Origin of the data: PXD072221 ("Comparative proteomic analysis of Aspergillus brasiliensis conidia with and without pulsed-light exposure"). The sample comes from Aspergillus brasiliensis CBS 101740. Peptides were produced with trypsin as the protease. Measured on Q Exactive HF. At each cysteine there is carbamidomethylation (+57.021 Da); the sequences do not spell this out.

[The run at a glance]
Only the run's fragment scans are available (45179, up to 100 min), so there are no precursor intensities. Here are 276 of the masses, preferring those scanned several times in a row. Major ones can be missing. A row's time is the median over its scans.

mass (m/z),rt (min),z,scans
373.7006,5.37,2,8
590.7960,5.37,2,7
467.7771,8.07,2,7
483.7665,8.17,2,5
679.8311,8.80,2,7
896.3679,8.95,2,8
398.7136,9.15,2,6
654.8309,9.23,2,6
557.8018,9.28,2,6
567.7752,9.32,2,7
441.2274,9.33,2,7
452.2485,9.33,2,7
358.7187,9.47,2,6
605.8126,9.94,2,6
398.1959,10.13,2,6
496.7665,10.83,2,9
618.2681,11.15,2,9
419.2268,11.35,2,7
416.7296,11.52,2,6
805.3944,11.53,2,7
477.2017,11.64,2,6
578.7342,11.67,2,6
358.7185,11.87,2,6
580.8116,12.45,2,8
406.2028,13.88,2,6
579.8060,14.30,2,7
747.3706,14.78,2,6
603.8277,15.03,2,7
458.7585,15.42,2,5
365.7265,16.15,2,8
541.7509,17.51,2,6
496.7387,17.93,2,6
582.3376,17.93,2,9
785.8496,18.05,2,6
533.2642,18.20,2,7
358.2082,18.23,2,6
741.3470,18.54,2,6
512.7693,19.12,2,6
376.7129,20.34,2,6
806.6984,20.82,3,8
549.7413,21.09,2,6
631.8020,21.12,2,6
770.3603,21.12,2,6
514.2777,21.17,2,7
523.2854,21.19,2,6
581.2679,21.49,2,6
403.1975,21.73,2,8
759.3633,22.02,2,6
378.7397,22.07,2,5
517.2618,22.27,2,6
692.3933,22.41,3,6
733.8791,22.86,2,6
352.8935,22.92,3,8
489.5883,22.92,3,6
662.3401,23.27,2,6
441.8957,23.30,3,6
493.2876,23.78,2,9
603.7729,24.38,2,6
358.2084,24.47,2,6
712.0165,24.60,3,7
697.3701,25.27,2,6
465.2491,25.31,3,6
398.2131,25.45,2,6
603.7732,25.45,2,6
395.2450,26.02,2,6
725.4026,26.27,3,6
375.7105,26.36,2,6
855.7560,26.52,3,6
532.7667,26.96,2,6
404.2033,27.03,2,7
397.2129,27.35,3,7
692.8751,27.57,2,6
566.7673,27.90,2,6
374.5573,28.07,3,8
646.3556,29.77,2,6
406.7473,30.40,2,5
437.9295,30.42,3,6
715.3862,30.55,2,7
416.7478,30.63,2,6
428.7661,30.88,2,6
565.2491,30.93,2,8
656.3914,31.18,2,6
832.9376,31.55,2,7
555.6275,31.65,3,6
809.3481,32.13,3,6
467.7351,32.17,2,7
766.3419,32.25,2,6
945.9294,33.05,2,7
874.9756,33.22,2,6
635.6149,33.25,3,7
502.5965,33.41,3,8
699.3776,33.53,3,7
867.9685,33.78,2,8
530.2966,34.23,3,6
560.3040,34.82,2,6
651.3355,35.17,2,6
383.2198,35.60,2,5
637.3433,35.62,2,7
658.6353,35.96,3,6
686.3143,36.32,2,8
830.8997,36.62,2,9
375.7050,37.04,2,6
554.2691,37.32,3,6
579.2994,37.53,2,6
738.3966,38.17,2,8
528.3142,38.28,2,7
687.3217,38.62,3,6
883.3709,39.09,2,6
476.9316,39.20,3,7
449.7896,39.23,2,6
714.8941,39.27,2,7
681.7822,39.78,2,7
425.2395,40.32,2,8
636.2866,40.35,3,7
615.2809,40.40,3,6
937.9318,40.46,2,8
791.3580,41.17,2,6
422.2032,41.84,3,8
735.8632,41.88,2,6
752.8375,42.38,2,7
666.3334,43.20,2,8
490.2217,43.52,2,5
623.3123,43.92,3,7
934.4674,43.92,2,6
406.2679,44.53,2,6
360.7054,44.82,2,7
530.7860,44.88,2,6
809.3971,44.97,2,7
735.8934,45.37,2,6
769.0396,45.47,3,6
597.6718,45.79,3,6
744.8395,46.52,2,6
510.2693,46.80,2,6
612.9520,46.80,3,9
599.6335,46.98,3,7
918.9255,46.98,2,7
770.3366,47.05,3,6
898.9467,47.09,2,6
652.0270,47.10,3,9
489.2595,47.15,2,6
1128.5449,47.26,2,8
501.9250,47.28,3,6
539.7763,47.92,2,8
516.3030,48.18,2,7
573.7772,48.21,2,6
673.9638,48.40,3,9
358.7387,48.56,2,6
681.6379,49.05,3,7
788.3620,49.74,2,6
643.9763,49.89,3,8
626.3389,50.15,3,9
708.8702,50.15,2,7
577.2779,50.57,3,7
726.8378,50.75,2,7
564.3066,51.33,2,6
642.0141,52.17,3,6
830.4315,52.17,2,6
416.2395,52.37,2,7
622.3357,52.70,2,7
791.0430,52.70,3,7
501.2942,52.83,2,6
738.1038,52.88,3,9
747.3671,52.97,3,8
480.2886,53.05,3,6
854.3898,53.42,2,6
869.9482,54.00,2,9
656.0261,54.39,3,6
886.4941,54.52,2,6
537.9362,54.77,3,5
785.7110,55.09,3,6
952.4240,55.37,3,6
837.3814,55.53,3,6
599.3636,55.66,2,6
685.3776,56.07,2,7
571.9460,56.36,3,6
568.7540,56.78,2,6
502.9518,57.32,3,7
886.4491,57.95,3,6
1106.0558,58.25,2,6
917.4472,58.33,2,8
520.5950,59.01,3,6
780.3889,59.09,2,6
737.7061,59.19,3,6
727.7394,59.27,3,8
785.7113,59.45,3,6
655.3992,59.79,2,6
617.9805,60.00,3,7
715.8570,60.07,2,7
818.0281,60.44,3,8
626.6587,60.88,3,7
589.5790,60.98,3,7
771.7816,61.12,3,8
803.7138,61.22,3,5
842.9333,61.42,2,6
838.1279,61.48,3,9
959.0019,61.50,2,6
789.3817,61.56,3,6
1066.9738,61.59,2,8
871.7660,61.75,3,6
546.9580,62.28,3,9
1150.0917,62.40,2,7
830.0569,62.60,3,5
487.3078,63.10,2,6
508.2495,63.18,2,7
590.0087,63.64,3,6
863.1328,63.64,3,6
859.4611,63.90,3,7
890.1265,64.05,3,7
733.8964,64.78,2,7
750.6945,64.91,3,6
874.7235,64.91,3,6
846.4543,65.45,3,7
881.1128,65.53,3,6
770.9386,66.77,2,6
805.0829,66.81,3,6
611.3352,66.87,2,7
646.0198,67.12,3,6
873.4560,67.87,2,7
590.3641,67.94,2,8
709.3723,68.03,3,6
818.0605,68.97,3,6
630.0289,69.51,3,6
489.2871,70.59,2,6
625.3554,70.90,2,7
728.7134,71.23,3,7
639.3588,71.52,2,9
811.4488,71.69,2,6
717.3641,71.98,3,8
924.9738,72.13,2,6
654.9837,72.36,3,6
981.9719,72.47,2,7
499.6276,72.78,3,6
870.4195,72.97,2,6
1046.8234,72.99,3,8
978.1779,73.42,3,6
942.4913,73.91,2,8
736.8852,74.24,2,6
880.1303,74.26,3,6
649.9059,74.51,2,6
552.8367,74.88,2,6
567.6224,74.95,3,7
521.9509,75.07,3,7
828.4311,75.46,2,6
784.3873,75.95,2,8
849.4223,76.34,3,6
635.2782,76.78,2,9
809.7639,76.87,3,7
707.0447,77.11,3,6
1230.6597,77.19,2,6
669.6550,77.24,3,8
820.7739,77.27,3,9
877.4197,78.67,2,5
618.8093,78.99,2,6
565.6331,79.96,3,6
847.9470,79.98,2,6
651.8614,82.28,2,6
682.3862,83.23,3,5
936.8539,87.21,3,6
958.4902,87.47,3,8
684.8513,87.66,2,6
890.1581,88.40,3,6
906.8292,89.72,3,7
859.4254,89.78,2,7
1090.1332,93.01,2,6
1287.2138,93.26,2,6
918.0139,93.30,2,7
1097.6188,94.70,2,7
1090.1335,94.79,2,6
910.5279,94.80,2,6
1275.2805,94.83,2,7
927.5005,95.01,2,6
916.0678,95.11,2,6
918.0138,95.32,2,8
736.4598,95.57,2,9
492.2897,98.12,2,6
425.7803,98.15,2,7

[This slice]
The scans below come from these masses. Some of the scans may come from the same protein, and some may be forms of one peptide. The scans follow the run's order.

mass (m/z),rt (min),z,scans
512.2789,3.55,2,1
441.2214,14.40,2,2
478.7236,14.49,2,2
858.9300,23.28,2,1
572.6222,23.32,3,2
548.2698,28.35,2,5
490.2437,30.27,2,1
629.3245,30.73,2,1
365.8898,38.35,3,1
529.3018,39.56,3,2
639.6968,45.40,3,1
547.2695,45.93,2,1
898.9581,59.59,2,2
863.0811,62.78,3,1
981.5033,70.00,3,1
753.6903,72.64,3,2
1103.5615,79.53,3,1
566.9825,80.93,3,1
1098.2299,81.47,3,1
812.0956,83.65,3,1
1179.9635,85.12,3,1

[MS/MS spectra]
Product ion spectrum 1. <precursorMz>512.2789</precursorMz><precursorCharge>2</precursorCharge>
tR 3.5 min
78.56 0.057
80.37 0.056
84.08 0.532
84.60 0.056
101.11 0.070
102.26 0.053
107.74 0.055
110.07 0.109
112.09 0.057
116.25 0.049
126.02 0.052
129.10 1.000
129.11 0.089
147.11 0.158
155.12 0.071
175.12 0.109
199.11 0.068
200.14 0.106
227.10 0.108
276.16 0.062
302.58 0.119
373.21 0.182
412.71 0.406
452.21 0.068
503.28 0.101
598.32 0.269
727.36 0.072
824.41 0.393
Peaks accounted for:
  84.08 K-NH3 immonium
  101.11 a1
  129.10 y1-H2O
  147.11 y1
  199.11 internal PE-CO
  200.14 b2
  227.10 internal PE
  276.16 y2
  373.21 y3
  412.71 y8 2+
  452.21 internal PEGPA
  503.28 prec-H2O 2+
  598.32 y6
  727.36 y7
  824.41 y8
Rank 1: KAPEGPAPEK (99%)

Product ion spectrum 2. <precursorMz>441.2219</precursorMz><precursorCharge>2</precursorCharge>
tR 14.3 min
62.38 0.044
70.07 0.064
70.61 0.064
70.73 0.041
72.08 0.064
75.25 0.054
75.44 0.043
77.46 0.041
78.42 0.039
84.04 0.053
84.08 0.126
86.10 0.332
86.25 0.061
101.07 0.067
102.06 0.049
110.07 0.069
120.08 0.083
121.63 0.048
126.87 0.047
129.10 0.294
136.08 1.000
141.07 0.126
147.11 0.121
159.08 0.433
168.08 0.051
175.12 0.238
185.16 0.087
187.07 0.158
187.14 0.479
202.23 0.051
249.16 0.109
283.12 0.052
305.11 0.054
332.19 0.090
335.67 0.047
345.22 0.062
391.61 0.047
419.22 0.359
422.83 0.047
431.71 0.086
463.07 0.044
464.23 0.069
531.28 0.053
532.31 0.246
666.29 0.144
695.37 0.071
Peaks accounted for:
  84.04 Q-NH3 immonium
  84.08 K-NH3 immonium
  86.10 L/I immonium
  101.07 Q immonium
  129.10 y1-H2O
  136.08 Y immonium
  147.11 y1
  159.08 a2
  187.07 b2
  332.19 y3
  419.22 y4
  532.31 y5
  695.37 y6
Rank 1: DAYLSGQK (99%)

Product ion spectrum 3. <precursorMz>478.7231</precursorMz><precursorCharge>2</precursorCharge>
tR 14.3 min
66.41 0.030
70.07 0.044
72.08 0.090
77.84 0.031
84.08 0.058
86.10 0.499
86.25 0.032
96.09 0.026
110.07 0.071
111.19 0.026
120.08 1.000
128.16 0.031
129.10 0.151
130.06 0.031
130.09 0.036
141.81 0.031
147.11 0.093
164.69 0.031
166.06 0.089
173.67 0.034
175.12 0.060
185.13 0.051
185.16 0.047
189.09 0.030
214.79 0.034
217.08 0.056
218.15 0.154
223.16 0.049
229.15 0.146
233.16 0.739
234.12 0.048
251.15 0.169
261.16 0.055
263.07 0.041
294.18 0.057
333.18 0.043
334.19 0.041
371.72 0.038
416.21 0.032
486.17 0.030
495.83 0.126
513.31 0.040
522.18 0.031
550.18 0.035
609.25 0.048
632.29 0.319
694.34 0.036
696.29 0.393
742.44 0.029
Peaks accounted for:
  84.08 K-NH3 immonium
  86.10 L/I immonium
  120.08 F immonium
  129.10 y1-H2O
  130.09 y1-NH3
  147.11 y1
  189.09 internal SE-CO
  217.08 internal SE
  218.15 y2
  233.16 a2
  261.16 b2
  263.07 internal M(+15.99)D
  333.18 y3
  609.25 y5
  632.29 y6-CH4SO
  696.29 y6
Rank 1: FISEM(+15.99)DAK (99%)

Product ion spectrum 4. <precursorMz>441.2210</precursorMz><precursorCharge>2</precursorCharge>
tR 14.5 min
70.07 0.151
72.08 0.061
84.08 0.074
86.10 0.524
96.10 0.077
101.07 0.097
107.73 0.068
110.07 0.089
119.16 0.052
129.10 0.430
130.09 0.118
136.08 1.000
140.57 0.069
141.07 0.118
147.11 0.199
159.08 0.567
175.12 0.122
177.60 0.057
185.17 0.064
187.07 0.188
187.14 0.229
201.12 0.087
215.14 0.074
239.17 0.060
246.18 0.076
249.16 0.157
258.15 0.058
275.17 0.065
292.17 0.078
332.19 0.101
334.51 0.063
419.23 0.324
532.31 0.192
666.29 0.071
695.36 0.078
The same precursor as scan 2 and at about the same time. Recurring here: that scan's b2, y1, y3, y4, y5 and y6.
Peaks accounted for:
  84.08 K-NH3 immonium
  86.10 L/I immonium
  101.07 Q immonium
  129.10 y1-H2O
  130.09 y1-NH3
  136.08 Y immonium
  147.11 y1
  159.08 a2
  187.07 b2
  201.12 internal LS
  258.15 y2-NH3
  275.17 y2
  332.19 y3
  419.23 y4
  532.31 y5
  695.36 y6
Rank 1: DAYLSGQK (99%)

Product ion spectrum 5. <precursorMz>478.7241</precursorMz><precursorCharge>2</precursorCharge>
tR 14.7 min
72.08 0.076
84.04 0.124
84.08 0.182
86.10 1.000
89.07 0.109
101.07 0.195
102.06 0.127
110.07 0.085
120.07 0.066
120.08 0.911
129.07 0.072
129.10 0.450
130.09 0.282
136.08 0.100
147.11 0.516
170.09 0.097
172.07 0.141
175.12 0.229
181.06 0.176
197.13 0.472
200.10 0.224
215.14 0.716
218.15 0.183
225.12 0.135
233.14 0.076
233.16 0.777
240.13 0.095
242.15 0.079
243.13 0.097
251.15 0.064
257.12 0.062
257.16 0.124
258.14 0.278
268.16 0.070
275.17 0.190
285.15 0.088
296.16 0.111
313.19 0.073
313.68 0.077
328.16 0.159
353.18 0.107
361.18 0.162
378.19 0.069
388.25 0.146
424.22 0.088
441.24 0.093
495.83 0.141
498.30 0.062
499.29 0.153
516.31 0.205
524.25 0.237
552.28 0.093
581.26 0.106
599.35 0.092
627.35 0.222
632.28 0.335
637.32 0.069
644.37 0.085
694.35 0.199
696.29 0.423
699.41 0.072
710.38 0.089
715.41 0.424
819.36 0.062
Same precursor as scan 3 and at about the same time. Shared peaks include that scan's y1, y2 and y6.
Peaks accounted for:
  84.04 E-H2O immonium
  84.08 K-NH3 immonium
  86.10 L/I immonium
  102.06 E immonium
  120.08 F immonium
  129.10 y1-H2O
  130.09 y1-NH3
  147.11 y1
  218.15 y2
  233.16 a2
  632.28 y6-CH4SO
  696.29 y6
Rank 1: FISEM(+15.99)DAK (90%)

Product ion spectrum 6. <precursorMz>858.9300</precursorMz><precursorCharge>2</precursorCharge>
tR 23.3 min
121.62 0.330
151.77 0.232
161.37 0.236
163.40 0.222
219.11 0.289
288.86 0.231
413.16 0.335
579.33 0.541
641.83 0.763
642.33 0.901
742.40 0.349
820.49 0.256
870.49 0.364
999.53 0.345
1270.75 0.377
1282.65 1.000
Peaks accounted for:
  219.11 b2
  413.16 internal PDAE
  579.33 y5
  641.83 y11 2+
  642.33 y11 2+ 13C
  742.40 y6
  870.49 y7
  999.53 y8
  1282.65 y11
Rank 1: AFSGAPDAEKYPHVAR selected as M+1 (90%)

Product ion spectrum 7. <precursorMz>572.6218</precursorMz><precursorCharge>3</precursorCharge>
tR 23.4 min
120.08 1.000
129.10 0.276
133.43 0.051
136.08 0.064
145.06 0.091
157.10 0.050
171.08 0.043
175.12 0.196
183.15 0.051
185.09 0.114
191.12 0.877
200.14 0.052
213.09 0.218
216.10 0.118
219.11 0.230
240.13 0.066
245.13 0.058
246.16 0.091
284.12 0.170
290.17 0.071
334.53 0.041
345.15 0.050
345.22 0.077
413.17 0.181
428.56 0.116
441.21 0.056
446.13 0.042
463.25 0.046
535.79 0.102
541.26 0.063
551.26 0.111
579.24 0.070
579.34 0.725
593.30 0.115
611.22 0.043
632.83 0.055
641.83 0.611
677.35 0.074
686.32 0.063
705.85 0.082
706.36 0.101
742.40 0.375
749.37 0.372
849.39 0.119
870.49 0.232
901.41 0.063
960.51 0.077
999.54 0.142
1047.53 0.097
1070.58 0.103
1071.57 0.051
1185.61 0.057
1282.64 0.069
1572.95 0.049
Peaks accounted for:
  120.08 F immonium
  136.08 Y immonium
  145.06 internal SG
  175.12 y1
  185.09 internal PD-CO
  191.12 a2
  213.09 internal PD
  216.10 internal SGA
  219.11 b2
  246.16 y2
  284.12 internal APD
  290.17 y5 2+
  345.15 b4-H2O
  345.22 y3
  413.17 internal PDAE
  535.79 y9 2+
  541.26 internal PDAEK
  579.34 y5
  593.30 y10 2+
  632.83 y11-H2O 2+
  641.83 y11 2+
  677.35 y12 2+
  686.32 b13 2+
  742.40 y6
  749.37 y14 2+
  870.49 y7
  999.54 y8
  1070.58 y9
  1185.61 y10
  1282.64 y11
Rank 1: AFSGAPDAEKYPHVAR (99%)

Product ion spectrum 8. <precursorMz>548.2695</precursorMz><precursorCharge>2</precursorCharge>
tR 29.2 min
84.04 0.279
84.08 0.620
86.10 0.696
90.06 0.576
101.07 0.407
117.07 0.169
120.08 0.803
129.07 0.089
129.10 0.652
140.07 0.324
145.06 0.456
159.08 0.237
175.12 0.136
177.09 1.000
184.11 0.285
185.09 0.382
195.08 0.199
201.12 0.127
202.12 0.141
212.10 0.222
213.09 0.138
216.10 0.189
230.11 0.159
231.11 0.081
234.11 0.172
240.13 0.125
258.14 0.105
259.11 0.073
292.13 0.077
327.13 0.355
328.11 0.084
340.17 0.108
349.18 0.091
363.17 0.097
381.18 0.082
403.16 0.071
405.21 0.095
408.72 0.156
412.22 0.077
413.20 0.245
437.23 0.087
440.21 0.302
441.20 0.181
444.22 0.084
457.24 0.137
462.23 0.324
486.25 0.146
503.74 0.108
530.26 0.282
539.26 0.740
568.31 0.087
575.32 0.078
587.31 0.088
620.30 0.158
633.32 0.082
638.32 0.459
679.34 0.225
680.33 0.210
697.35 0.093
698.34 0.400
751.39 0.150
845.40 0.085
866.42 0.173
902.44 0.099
Peaks accounted for:
  84.04 E-H2O immonium
  84.08 K-NH3 immonium
  86.10 L/I immonium
  90.06 y1
  101.07 a1
  117.07 internal GS-CO
  120.08 F immonium
  145.06 internal GS
  159.08 y2-H2O
  177.09 y2
  202.12 a2
  212.10 b2-H2O
  213.09 b2-NH3
  216.10 y3-H2O
  230.11 b2
  234.11 y3
  240.13 internal KE-H2O
  258.14 internal KE
  292.13 internal FGS
  327.13 b3-H2O
  328.11 b3-NH3
  349.18 b6-H2O 2+
  363.17 y4-H2O
  381.18 y4
  405.21 internal KEF
  440.21 b4-H2O
  441.20 b4-NH3
  462.23 internal KEFG
  503.74 b9 2+
  539.26 prec-H2O 2+
  568.31 b5-H2O
  620.30 y6-H2O
  638.32 y6
  697.35 b6-H2O
  698.34 b6-NH3
  751.39 y7
  845.40 b7-NH3
  866.42 y8
  902.44 b8-NH3
Rank 1: QTDIKEFGSA (99%)

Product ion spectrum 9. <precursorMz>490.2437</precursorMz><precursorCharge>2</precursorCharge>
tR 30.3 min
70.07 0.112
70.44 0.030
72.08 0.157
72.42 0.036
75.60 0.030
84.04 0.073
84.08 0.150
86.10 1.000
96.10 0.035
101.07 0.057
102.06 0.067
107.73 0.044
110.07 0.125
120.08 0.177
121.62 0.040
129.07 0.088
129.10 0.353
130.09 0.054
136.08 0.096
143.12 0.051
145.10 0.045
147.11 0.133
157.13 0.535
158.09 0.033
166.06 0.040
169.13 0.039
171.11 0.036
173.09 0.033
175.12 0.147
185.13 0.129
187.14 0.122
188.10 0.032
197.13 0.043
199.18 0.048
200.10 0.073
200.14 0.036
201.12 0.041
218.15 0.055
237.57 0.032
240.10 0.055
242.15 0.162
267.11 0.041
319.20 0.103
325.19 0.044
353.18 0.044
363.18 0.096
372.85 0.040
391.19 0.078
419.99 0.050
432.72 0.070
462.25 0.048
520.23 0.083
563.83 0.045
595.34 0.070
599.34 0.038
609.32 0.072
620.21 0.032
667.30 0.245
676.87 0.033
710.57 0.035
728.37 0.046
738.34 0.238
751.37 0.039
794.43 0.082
Peaks accounted for:
  84.04 E-H2O immonium
  86.10 L/I immonium
  101.07 a2
  102.06 E immonium
  120.08 F immonium
  129.07 b2
  158.09 y1-NH3
  175.12 y1
  242.15 b3
  391.19 y3
  520.23 y4
  667.30 y5
  738.34 y6
Rank 1: AGLAFESER (98%)

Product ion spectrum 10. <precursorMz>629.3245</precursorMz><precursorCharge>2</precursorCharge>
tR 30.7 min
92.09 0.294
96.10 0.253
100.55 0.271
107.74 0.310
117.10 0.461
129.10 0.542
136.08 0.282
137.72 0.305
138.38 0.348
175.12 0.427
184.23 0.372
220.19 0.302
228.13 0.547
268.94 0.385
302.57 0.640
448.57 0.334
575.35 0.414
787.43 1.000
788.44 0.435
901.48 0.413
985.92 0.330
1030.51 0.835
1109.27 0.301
Peaks accounted for:
  175.12 y1
  228.13 b2
  575.35 y5
  787.43 y7
  901.48 y8
  1030.51 y9
Rank 1: VQENPDLSISR (99%)

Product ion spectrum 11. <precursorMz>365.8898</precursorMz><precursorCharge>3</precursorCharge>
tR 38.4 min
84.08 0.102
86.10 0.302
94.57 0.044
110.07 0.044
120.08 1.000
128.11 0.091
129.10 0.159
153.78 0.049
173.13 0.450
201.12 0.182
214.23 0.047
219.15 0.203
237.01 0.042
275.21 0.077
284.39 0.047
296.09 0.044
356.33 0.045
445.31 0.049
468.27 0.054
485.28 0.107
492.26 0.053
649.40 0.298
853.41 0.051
Peaks accounted for:
  84.08 K-NH3 immonium
  86.10 L/I immonium
  120.08 F immonium
  129.10 y1-H2O
  173.13 internal VT-CO
  201.12 internal VT
  219.15 a2
  275.21 y2
  445.31 y4
  649.40 y6
Rank 1: FVTVGFGIKK (90%)

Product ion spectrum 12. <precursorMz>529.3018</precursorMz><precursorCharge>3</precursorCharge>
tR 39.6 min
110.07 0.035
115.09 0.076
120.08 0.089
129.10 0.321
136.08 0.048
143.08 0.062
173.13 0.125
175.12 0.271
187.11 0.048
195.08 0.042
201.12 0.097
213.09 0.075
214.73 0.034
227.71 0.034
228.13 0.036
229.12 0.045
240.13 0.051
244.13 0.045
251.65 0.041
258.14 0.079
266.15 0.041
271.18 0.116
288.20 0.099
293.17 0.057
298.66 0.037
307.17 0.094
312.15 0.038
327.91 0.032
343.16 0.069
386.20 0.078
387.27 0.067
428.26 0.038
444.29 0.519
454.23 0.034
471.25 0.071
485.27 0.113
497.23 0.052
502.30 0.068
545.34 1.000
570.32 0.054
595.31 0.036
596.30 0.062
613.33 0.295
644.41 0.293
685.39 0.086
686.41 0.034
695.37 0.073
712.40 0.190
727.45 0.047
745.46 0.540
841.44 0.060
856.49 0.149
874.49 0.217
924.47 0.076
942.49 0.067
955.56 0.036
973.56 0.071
Peaks accounted for:
  115.09 a2
  143.08 b2
  173.13 internal TV-CO
  175.12 y1
  201.12 internal TV
  228.13 internal VQ
  229.12 internal VE
  240.13 internal VTG-H2O
  244.13 internal KD
  258.14 internal VTG
  271.18 b3
  288.20 y2
  298.66 b6-NH3 2+
  307.17 b6 2+
  343.16 internal DVQ
  386.20 b4
  387.27 y3
  444.29 y4
  471.25 internal KDVQ
  485.27 b5
  545.34 y5
  596.30 b6-NH3
  613.33 b6
  644.41 y6
  695.37 b7-NH3
  712.40 b7
  727.45 y7-H2O
  745.46 y7
  841.44 b8
  856.49 y8-H2O
  874.49 y8
  924.47 b9-H2O
  942.49 b9
  955.56 y9-H2O
  973.56 y9
Rank 1: AAKDVQVETVTGVLR (99%)

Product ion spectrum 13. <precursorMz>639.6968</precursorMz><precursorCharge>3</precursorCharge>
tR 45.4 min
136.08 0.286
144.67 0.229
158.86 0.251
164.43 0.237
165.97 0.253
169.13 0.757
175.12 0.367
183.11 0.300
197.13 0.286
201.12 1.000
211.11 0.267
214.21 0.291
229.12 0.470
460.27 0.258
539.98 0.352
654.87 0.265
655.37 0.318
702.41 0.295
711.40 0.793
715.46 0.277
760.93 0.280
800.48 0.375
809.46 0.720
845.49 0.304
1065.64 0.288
Peaks accounted for:
  169.13 internal PV-CO
  175.12 y1
  197.13 internal PV
  201.12 a2
  211.11 b2-H2O
  229.12 b2
  460.27 y3
  539.98 y13 3+
  702.41 y11-H2O 2+
  711.40 y11 2+
  760.93 y12 2+
  800.48 y6
  809.46 y13 2+
  1065.64 y8
Rank 1: EVAPVLNEHKVQIWVR (99%)

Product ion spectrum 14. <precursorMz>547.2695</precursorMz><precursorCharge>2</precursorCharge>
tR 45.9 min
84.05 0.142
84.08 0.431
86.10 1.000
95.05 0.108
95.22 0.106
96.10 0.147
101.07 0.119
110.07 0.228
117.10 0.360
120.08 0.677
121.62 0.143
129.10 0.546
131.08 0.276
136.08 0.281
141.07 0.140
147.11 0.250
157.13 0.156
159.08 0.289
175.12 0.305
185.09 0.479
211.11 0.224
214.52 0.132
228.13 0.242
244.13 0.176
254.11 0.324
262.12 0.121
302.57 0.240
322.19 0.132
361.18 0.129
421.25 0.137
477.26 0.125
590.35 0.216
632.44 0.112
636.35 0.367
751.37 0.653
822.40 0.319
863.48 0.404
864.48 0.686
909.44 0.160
Peaks accounted for:
  84.05 Q-NH3 immonium
  101.07 Q immonium
  120.08 F immonium
  175.12 y1
  185.09 b2
  244.13 a3
  254.11 b3-H2O
  322.19 y2
  421.25 y3
  636.35 y5
  751.37 y6
  822.40 y7
  909.44 y8
Rank 1: (+42.01)-AASADSQVFR (99%)

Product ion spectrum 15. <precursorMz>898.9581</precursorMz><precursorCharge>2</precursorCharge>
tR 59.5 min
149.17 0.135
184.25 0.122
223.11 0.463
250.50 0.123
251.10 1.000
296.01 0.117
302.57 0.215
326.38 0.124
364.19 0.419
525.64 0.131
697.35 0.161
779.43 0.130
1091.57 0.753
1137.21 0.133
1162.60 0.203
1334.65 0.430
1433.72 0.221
Peaks accounted for:
  223.11 a2
  251.10 b2
  364.19 b3
  779.43 y7
  1091.57 y10
  1162.60 y11
  1334.65 y13
  1433.72 y14
Rank 1: SYIVGDAPSQADVVTFK (90%)

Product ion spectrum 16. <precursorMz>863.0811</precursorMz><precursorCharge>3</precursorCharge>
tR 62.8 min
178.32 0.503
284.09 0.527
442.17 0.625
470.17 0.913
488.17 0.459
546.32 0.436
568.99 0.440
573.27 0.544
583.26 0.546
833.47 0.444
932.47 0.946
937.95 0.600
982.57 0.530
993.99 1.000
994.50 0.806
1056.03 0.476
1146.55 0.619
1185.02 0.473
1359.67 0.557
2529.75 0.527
Peaks accounted for:
  284.09 b3-H2O
  470.17 b4-H2O
  488.17 b4
  546.32 y5
  932.47 y9
  993.99 y19 2+
  1146.55 y11
  1359.67 y14
Rank 1: EGDWILFTHEGGVDVGDVDAKAEK (90%)

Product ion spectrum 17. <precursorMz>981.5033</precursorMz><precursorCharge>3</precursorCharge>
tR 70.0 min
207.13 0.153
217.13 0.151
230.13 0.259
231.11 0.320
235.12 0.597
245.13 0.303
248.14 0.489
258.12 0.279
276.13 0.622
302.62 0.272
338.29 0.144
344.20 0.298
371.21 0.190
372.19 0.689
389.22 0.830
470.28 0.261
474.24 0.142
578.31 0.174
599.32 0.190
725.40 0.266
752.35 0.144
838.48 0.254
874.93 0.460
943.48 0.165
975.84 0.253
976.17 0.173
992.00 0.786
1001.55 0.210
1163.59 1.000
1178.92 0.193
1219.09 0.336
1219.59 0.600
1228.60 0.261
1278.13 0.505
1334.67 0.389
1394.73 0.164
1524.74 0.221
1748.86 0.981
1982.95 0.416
Peaks accounted for:
  207.13 internal PH-CO
  217.13 internal PF-CO
  235.12 internal PH
  245.13 internal PF
  248.14 a2
  258.12 b2-H2O
  276.13 b2
  344.20 y3-NH3
  371.21 b3-H2O
  372.19 b3-NH3
  389.22 b3
  470.28 b4-H2O
  578.31 internal PFVPH
  599.32 b5-H2O
  725.40 y6
  838.48 y7
  874.93 y14 2+
  943.48 y15 2+
  992.00 y16 2+
  1001.55 y8
  1163.59 y19 2+
  1219.09 y20-H2O 2+
  1219.59 y20-NH3 2+
  1394.73 y11
  1748.86 y14
  1982.95 y16
Rank 1: QFLVEPFVPHPQETEYYINIHSVR (90%)

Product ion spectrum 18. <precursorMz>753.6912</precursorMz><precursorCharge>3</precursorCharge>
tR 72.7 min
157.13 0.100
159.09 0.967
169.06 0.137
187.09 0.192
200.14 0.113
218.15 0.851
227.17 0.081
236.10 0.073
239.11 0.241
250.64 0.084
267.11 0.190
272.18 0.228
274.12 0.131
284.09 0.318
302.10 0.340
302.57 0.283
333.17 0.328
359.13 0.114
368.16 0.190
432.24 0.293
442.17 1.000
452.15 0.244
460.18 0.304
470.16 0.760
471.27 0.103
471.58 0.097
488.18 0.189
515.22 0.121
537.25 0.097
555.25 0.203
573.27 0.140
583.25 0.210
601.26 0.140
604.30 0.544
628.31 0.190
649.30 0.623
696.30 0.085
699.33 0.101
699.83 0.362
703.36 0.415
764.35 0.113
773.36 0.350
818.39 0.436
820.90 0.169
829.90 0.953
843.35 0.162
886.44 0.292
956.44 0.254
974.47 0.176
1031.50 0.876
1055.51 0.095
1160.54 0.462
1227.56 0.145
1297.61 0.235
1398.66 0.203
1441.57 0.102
Relative to scan 16, this peptide measures about 328.17 Da lighter. Shared peaks include scan 16's b4. Moved by the same mass, divided by the ion's charge: that scan's y5 to 218.15 (y2 here), y9 to 604.30 (y6 here), y11 to 818.39 (y8 here), y14 to 1031.50 (y11 here), y19 2+ to 829.90 (y16 2+ here).
Peaks accounted for:
  159.09 W immonium
  169.06 b2-H2O
  200.14 y2-H2O
  218.15 y2
  227.17 internal IL
  239.11 internal TH
  267.11 internal HE
  284.09 b3-H2O
  302.10 b3
  333.17 y3
  359.13 internal GDW
  368.16 internal THE
  432.24 y4
  460.18 a4
  470.16 b4-H2O
  488.18 b4
  515.22 internal FTHE
  573.27 a5
  583.25 b5-H2O
  601.26 b5
  604.30 y6
  649.30 y13 2+
  699.83 y14 2+
  703.36 y7
  764.35 y15-H2O 2+
  773.36 y15 2+
  818.39 y8
  820.90 y16-H2O 2+
  829.90 y16 2+
  886.44 y17 2+
  974.47 y10
  1031.50 y11
  1160.54 y12
  1297.61 y13
  1398.66 y14
Rank 1: EGDWILFTHEGGVDVGDVDAK (99%)

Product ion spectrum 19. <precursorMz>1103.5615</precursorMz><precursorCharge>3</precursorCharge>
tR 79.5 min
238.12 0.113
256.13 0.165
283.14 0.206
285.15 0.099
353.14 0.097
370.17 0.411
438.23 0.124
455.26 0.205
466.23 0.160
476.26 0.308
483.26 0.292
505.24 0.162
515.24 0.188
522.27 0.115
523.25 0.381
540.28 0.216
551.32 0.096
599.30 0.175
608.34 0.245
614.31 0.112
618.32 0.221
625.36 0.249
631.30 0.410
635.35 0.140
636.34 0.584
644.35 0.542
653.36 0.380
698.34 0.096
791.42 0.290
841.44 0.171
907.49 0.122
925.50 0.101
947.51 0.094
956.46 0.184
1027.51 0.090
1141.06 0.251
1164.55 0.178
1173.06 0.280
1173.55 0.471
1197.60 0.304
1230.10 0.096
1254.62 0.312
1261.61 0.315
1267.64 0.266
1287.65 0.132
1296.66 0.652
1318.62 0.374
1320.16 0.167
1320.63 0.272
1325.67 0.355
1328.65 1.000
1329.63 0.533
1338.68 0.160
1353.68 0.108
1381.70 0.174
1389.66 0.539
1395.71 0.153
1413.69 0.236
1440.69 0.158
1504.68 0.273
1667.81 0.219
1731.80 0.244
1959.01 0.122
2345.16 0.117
Peaks accounted for:
  238.12 b3-H2O
  256.13 b3
  283.14 internal PAN
  285.15 internal NLG
  353.14 b4-NH3
  370.17 b4
  455.26 a5
  466.23 b5-NH3
  476.26 y4
  483.26 b5
  515.24 internal PSSDK
  522.27 b6-H2O
  523.25 b6-NH3
  540.28 b6
  599.30 y11-CH4SO 2+
  614.31 internal PSSDKV
  625.36 a7
  631.30 y11 2+
  635.35 b7-H2O
  636.34 b7-NH3
  644.35 y6
  653.36 b7
  791.42 y7
  947.51 b10-NH3
  1141.06 y22-CH4SO 2+
  1164.55 y10
  1173.06 y22 2+
  1197.60 y11-CH4SO
  1254.62 y12-CH4SO
  1261.61 y11
  1296.66 y25-CH4SO 2+
  1318.62 y12
  1325.67 y13-CH4SO
  1328.65 y25 2+
  1381.70 y27-CH4SO 2+
  1389.66 y13
  1413.69 y27 2+
  1440.69 y14-CH4SO
  1504.68 y14
  1667.81 y16-CH4SO
  1731.80 y16
Rank 1: SPANLGLPTLPSSDKVNIDAGPPM(+15.99)EFPAPFGR (99%)

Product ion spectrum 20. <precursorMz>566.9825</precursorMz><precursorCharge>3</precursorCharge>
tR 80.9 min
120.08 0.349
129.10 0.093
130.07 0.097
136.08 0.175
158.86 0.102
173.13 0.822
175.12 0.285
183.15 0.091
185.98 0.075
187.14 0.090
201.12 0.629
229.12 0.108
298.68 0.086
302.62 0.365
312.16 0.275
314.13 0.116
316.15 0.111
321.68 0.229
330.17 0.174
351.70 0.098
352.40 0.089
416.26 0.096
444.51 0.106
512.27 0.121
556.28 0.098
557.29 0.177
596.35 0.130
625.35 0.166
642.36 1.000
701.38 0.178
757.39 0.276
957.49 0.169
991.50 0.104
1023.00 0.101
Peaks accounted for:
  173.13 a2
  175.12 y1
  201.12 b2
  229.12 internal ID
  312.16 internal VDP
  316.15 internal TVD
  321.68 y5 2+
  330.17 internal IDT
  416.26 y3
  512.27 b5-H2O
  625.35 b6-H2O
  642.36 y5
  757.39 y6
Rank 1: SIIDTIVTVDPEQLR (90%)

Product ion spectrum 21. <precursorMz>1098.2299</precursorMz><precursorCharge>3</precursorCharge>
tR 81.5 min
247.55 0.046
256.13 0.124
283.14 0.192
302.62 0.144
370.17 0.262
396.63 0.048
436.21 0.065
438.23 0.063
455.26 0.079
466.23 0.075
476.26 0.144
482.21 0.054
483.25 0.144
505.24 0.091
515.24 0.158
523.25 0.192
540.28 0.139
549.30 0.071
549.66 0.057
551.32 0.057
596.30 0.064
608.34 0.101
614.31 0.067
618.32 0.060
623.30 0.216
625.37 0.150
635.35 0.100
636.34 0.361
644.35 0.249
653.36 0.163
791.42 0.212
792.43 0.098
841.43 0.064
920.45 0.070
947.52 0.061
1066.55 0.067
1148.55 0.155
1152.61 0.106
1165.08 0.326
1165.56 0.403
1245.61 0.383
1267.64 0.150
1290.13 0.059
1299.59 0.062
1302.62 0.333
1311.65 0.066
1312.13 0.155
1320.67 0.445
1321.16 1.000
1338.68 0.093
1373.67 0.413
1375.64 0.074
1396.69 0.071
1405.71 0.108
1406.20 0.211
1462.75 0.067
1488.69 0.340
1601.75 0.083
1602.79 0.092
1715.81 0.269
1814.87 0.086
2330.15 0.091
Compared with scan 19, this peptide measures about 15.99 Da lighter. Shared peaks include scan 19's b3, b4, b5, b6, b7, y4, y6 and y7. Moved by the same mass, divided by the ion's charge: that scan's y10 to 1148.55, y11 to 1245.61, y11 2+ to 623.30, y12 to 1302.62, y13 to 1373.67.
Peaks accounted for:
  256.13 b3
  283.14 internal PAN
  370.17 b4
  455.26 a5
  466.23 b5-NH3
  476.26 y4
  483.25 b5
  515.24 internal PSSDK
  523.25 b6-NH3
  540.28 b6
  614.31 internal PSSDKV
  623.30 y11 2+
  625.37 a7
  635.35 b7-H2O
  636.34 b7-NH3
  644.35 y6
  653.36 b7
  791.42 y7
  920.45 y8
  947.52 b10-NH3
  1148.55 y10
  1165.08 y22 2+
  1245.61 y11
  1302.62 y12
  1311.65 y25-H2O 2+
  1312.13 y25-NH3 2+
  1320.67 y25 2+
  1373.67 y13
  1396.69 y27-H2O 2+
  1405.71 y27 2+
  1488.69 y14
  1601.75 y15
  1715.81 y16
  1814.87 y17
Rank 1: SPANLGLPTLPSSDKVNIDAGPPMEFPAPFGR (99%)

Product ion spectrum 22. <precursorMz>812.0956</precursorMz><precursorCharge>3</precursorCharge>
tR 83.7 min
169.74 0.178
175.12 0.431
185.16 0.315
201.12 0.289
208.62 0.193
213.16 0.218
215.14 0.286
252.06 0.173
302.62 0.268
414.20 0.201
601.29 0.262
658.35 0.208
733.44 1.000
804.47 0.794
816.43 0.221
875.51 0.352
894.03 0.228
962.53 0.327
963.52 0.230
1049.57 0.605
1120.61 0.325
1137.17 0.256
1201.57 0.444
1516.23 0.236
Peaks accounted for:
  175.12 y1
  185.16 a2
  213.16 b2
  733.44 y7
  804.47 y8
  875.51 y9
  962.53 y10
  1049.57 y11
  1120.61 y12
  1201.57 b12
Rank 1: IVSENNFPTAAGLASSAAGFAALVR (90%)

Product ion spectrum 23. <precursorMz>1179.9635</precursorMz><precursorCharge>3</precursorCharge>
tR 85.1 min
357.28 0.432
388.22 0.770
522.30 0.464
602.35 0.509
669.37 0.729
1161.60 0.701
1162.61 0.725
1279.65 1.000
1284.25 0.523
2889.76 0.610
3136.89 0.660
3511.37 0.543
Peaks accounted for:
  388.22 y4
  522.30 b5
  602.35 y6
  669.37 b6
  1279.65 b12
Rank 1: LASLHFPEDVAVKDVLDQAEVVYPWLLTPGSK selected as M+1 (60%) / another sequence or form (40%)

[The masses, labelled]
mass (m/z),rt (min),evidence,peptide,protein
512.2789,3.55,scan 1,KAPEGPAPEK,Dienelactone hydrolase domain-containing protein (A0A1L9U7C7)
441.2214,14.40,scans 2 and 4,DAYLSGQK,ATP-dependent DNA helicase CHL1 (A0A1L9V387)
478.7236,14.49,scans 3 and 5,FISEM(+15.99)DAK,ATP citrate synthase (A0A1L9V0K1)
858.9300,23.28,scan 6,AFSGAPDAEKYPHVAR selected as M+1,Elongation factor 1-beta (A0A1L9UQJ0)
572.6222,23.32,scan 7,AFSGAPDAEKYPHVAR,Elongation factor 1-beta (A0A1L9UQJ0)
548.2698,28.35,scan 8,QTDIKEFGSA,ATP citrate synthase (A0A1L9V0K1)
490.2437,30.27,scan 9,AGLAFESER,6-phosphogluconate dehydrogenase NADP-binding domain-containing protein (A0A1L9UEX3)
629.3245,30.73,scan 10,VQENPDLSISR,Isocitrate lyase (A0A1L9UEC2)
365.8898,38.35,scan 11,FVTVGFGIKK,Elongation factor 1-beta (A0A1L9UQJ0)
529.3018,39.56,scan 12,AAKDVQVETVTGVLR,ATP citrate synthase (A0A1L9V0K1)
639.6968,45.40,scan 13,EVAPVLNEHKVQIWVR,ATP citrate synthase (A0A1L9V0K1)
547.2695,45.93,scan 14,(+42.01)-AASADSQVFR,Diphosphomevalonate decarboxylase (A0A1L9UI63)
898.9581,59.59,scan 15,SYIVGDAPSQADVVTFK,Elongation factor 1-beta (A0A1L9UQJ0)
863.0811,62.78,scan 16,EGDWILFTHEGGVDVGDVDAKAEK,ATP citrate synthase (A0A1L9V0K1)
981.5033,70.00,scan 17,QFLVEPFVPHPQETEYYINIHSVR,ATP citrate synthase (A0A1L9V0K1)
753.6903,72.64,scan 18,EGDWILFTHEGGVDVGDVDAK,ATP citrate synthase (A0A1L9V0K1)
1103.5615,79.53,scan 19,SPANLGLPTLPSSDKVNIDAGPPM(+15.99)EFPAPFGR,ATP citrate synthase (A0A1L9V0K1)
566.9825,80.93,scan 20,SIIDTIVTVDPEQLR,6-phosphogluconate dehydrogenase NADP-binding domain-containing protein (A0A1L9UEX3)
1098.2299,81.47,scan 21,SPANLGLPTLPSSDKVNIDAGPPMEFPAPFGR,ATP citrate synthase (A0A1L9V0K1)
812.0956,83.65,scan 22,IVSENNFPTAAGLASSAAGFAALVR,Diphosphomevalonate decarboxylase (A0A1L9UI63)
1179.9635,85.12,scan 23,LASLHFPEDVAVKDVLDQAEVVYPWLLTPGSK selected as M+1 (uncertain),"ATP citrate synthase (A0A1L9V0K1), if the peptide is right"

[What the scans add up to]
- Scans 3, 5, 8, 12, 13, 16, 17, 18, 19 and 21: 8 peptides of ATP citrate synthase (ASPBRDRAFT_113999, A0A1L9V0K1). These scans cover residues 108-170, 265-296, 304-311, 416-431 and 476-485 of its 485 residues. Scan 23 may belong here too.
- Scans 6, 7, 11 and 15: 3 peptides of Elongation factor 1-beta (ASPBRDRAFT_120976, A0A1L9UQJ0). These scans cover residues 23-55 and 178-187 of its 304 residues.
- Scans 9 and 20: 2 peptides of 6-phosphogluconate dehydrogenase NADP-binding domain-containing protein (ASPBRDRAFT_45500, A0A1L9UEX3). These scans cover residues 63-77 and 288-296 of its 309 residues.
- Scans 14 and 22: 2 peptides of Diphosphomevalonate decarboxylase (ASPBRDRAFT_126926, A0A1L9UI63). These scans cover residues 2-11 and 114-138 of its 404 residues.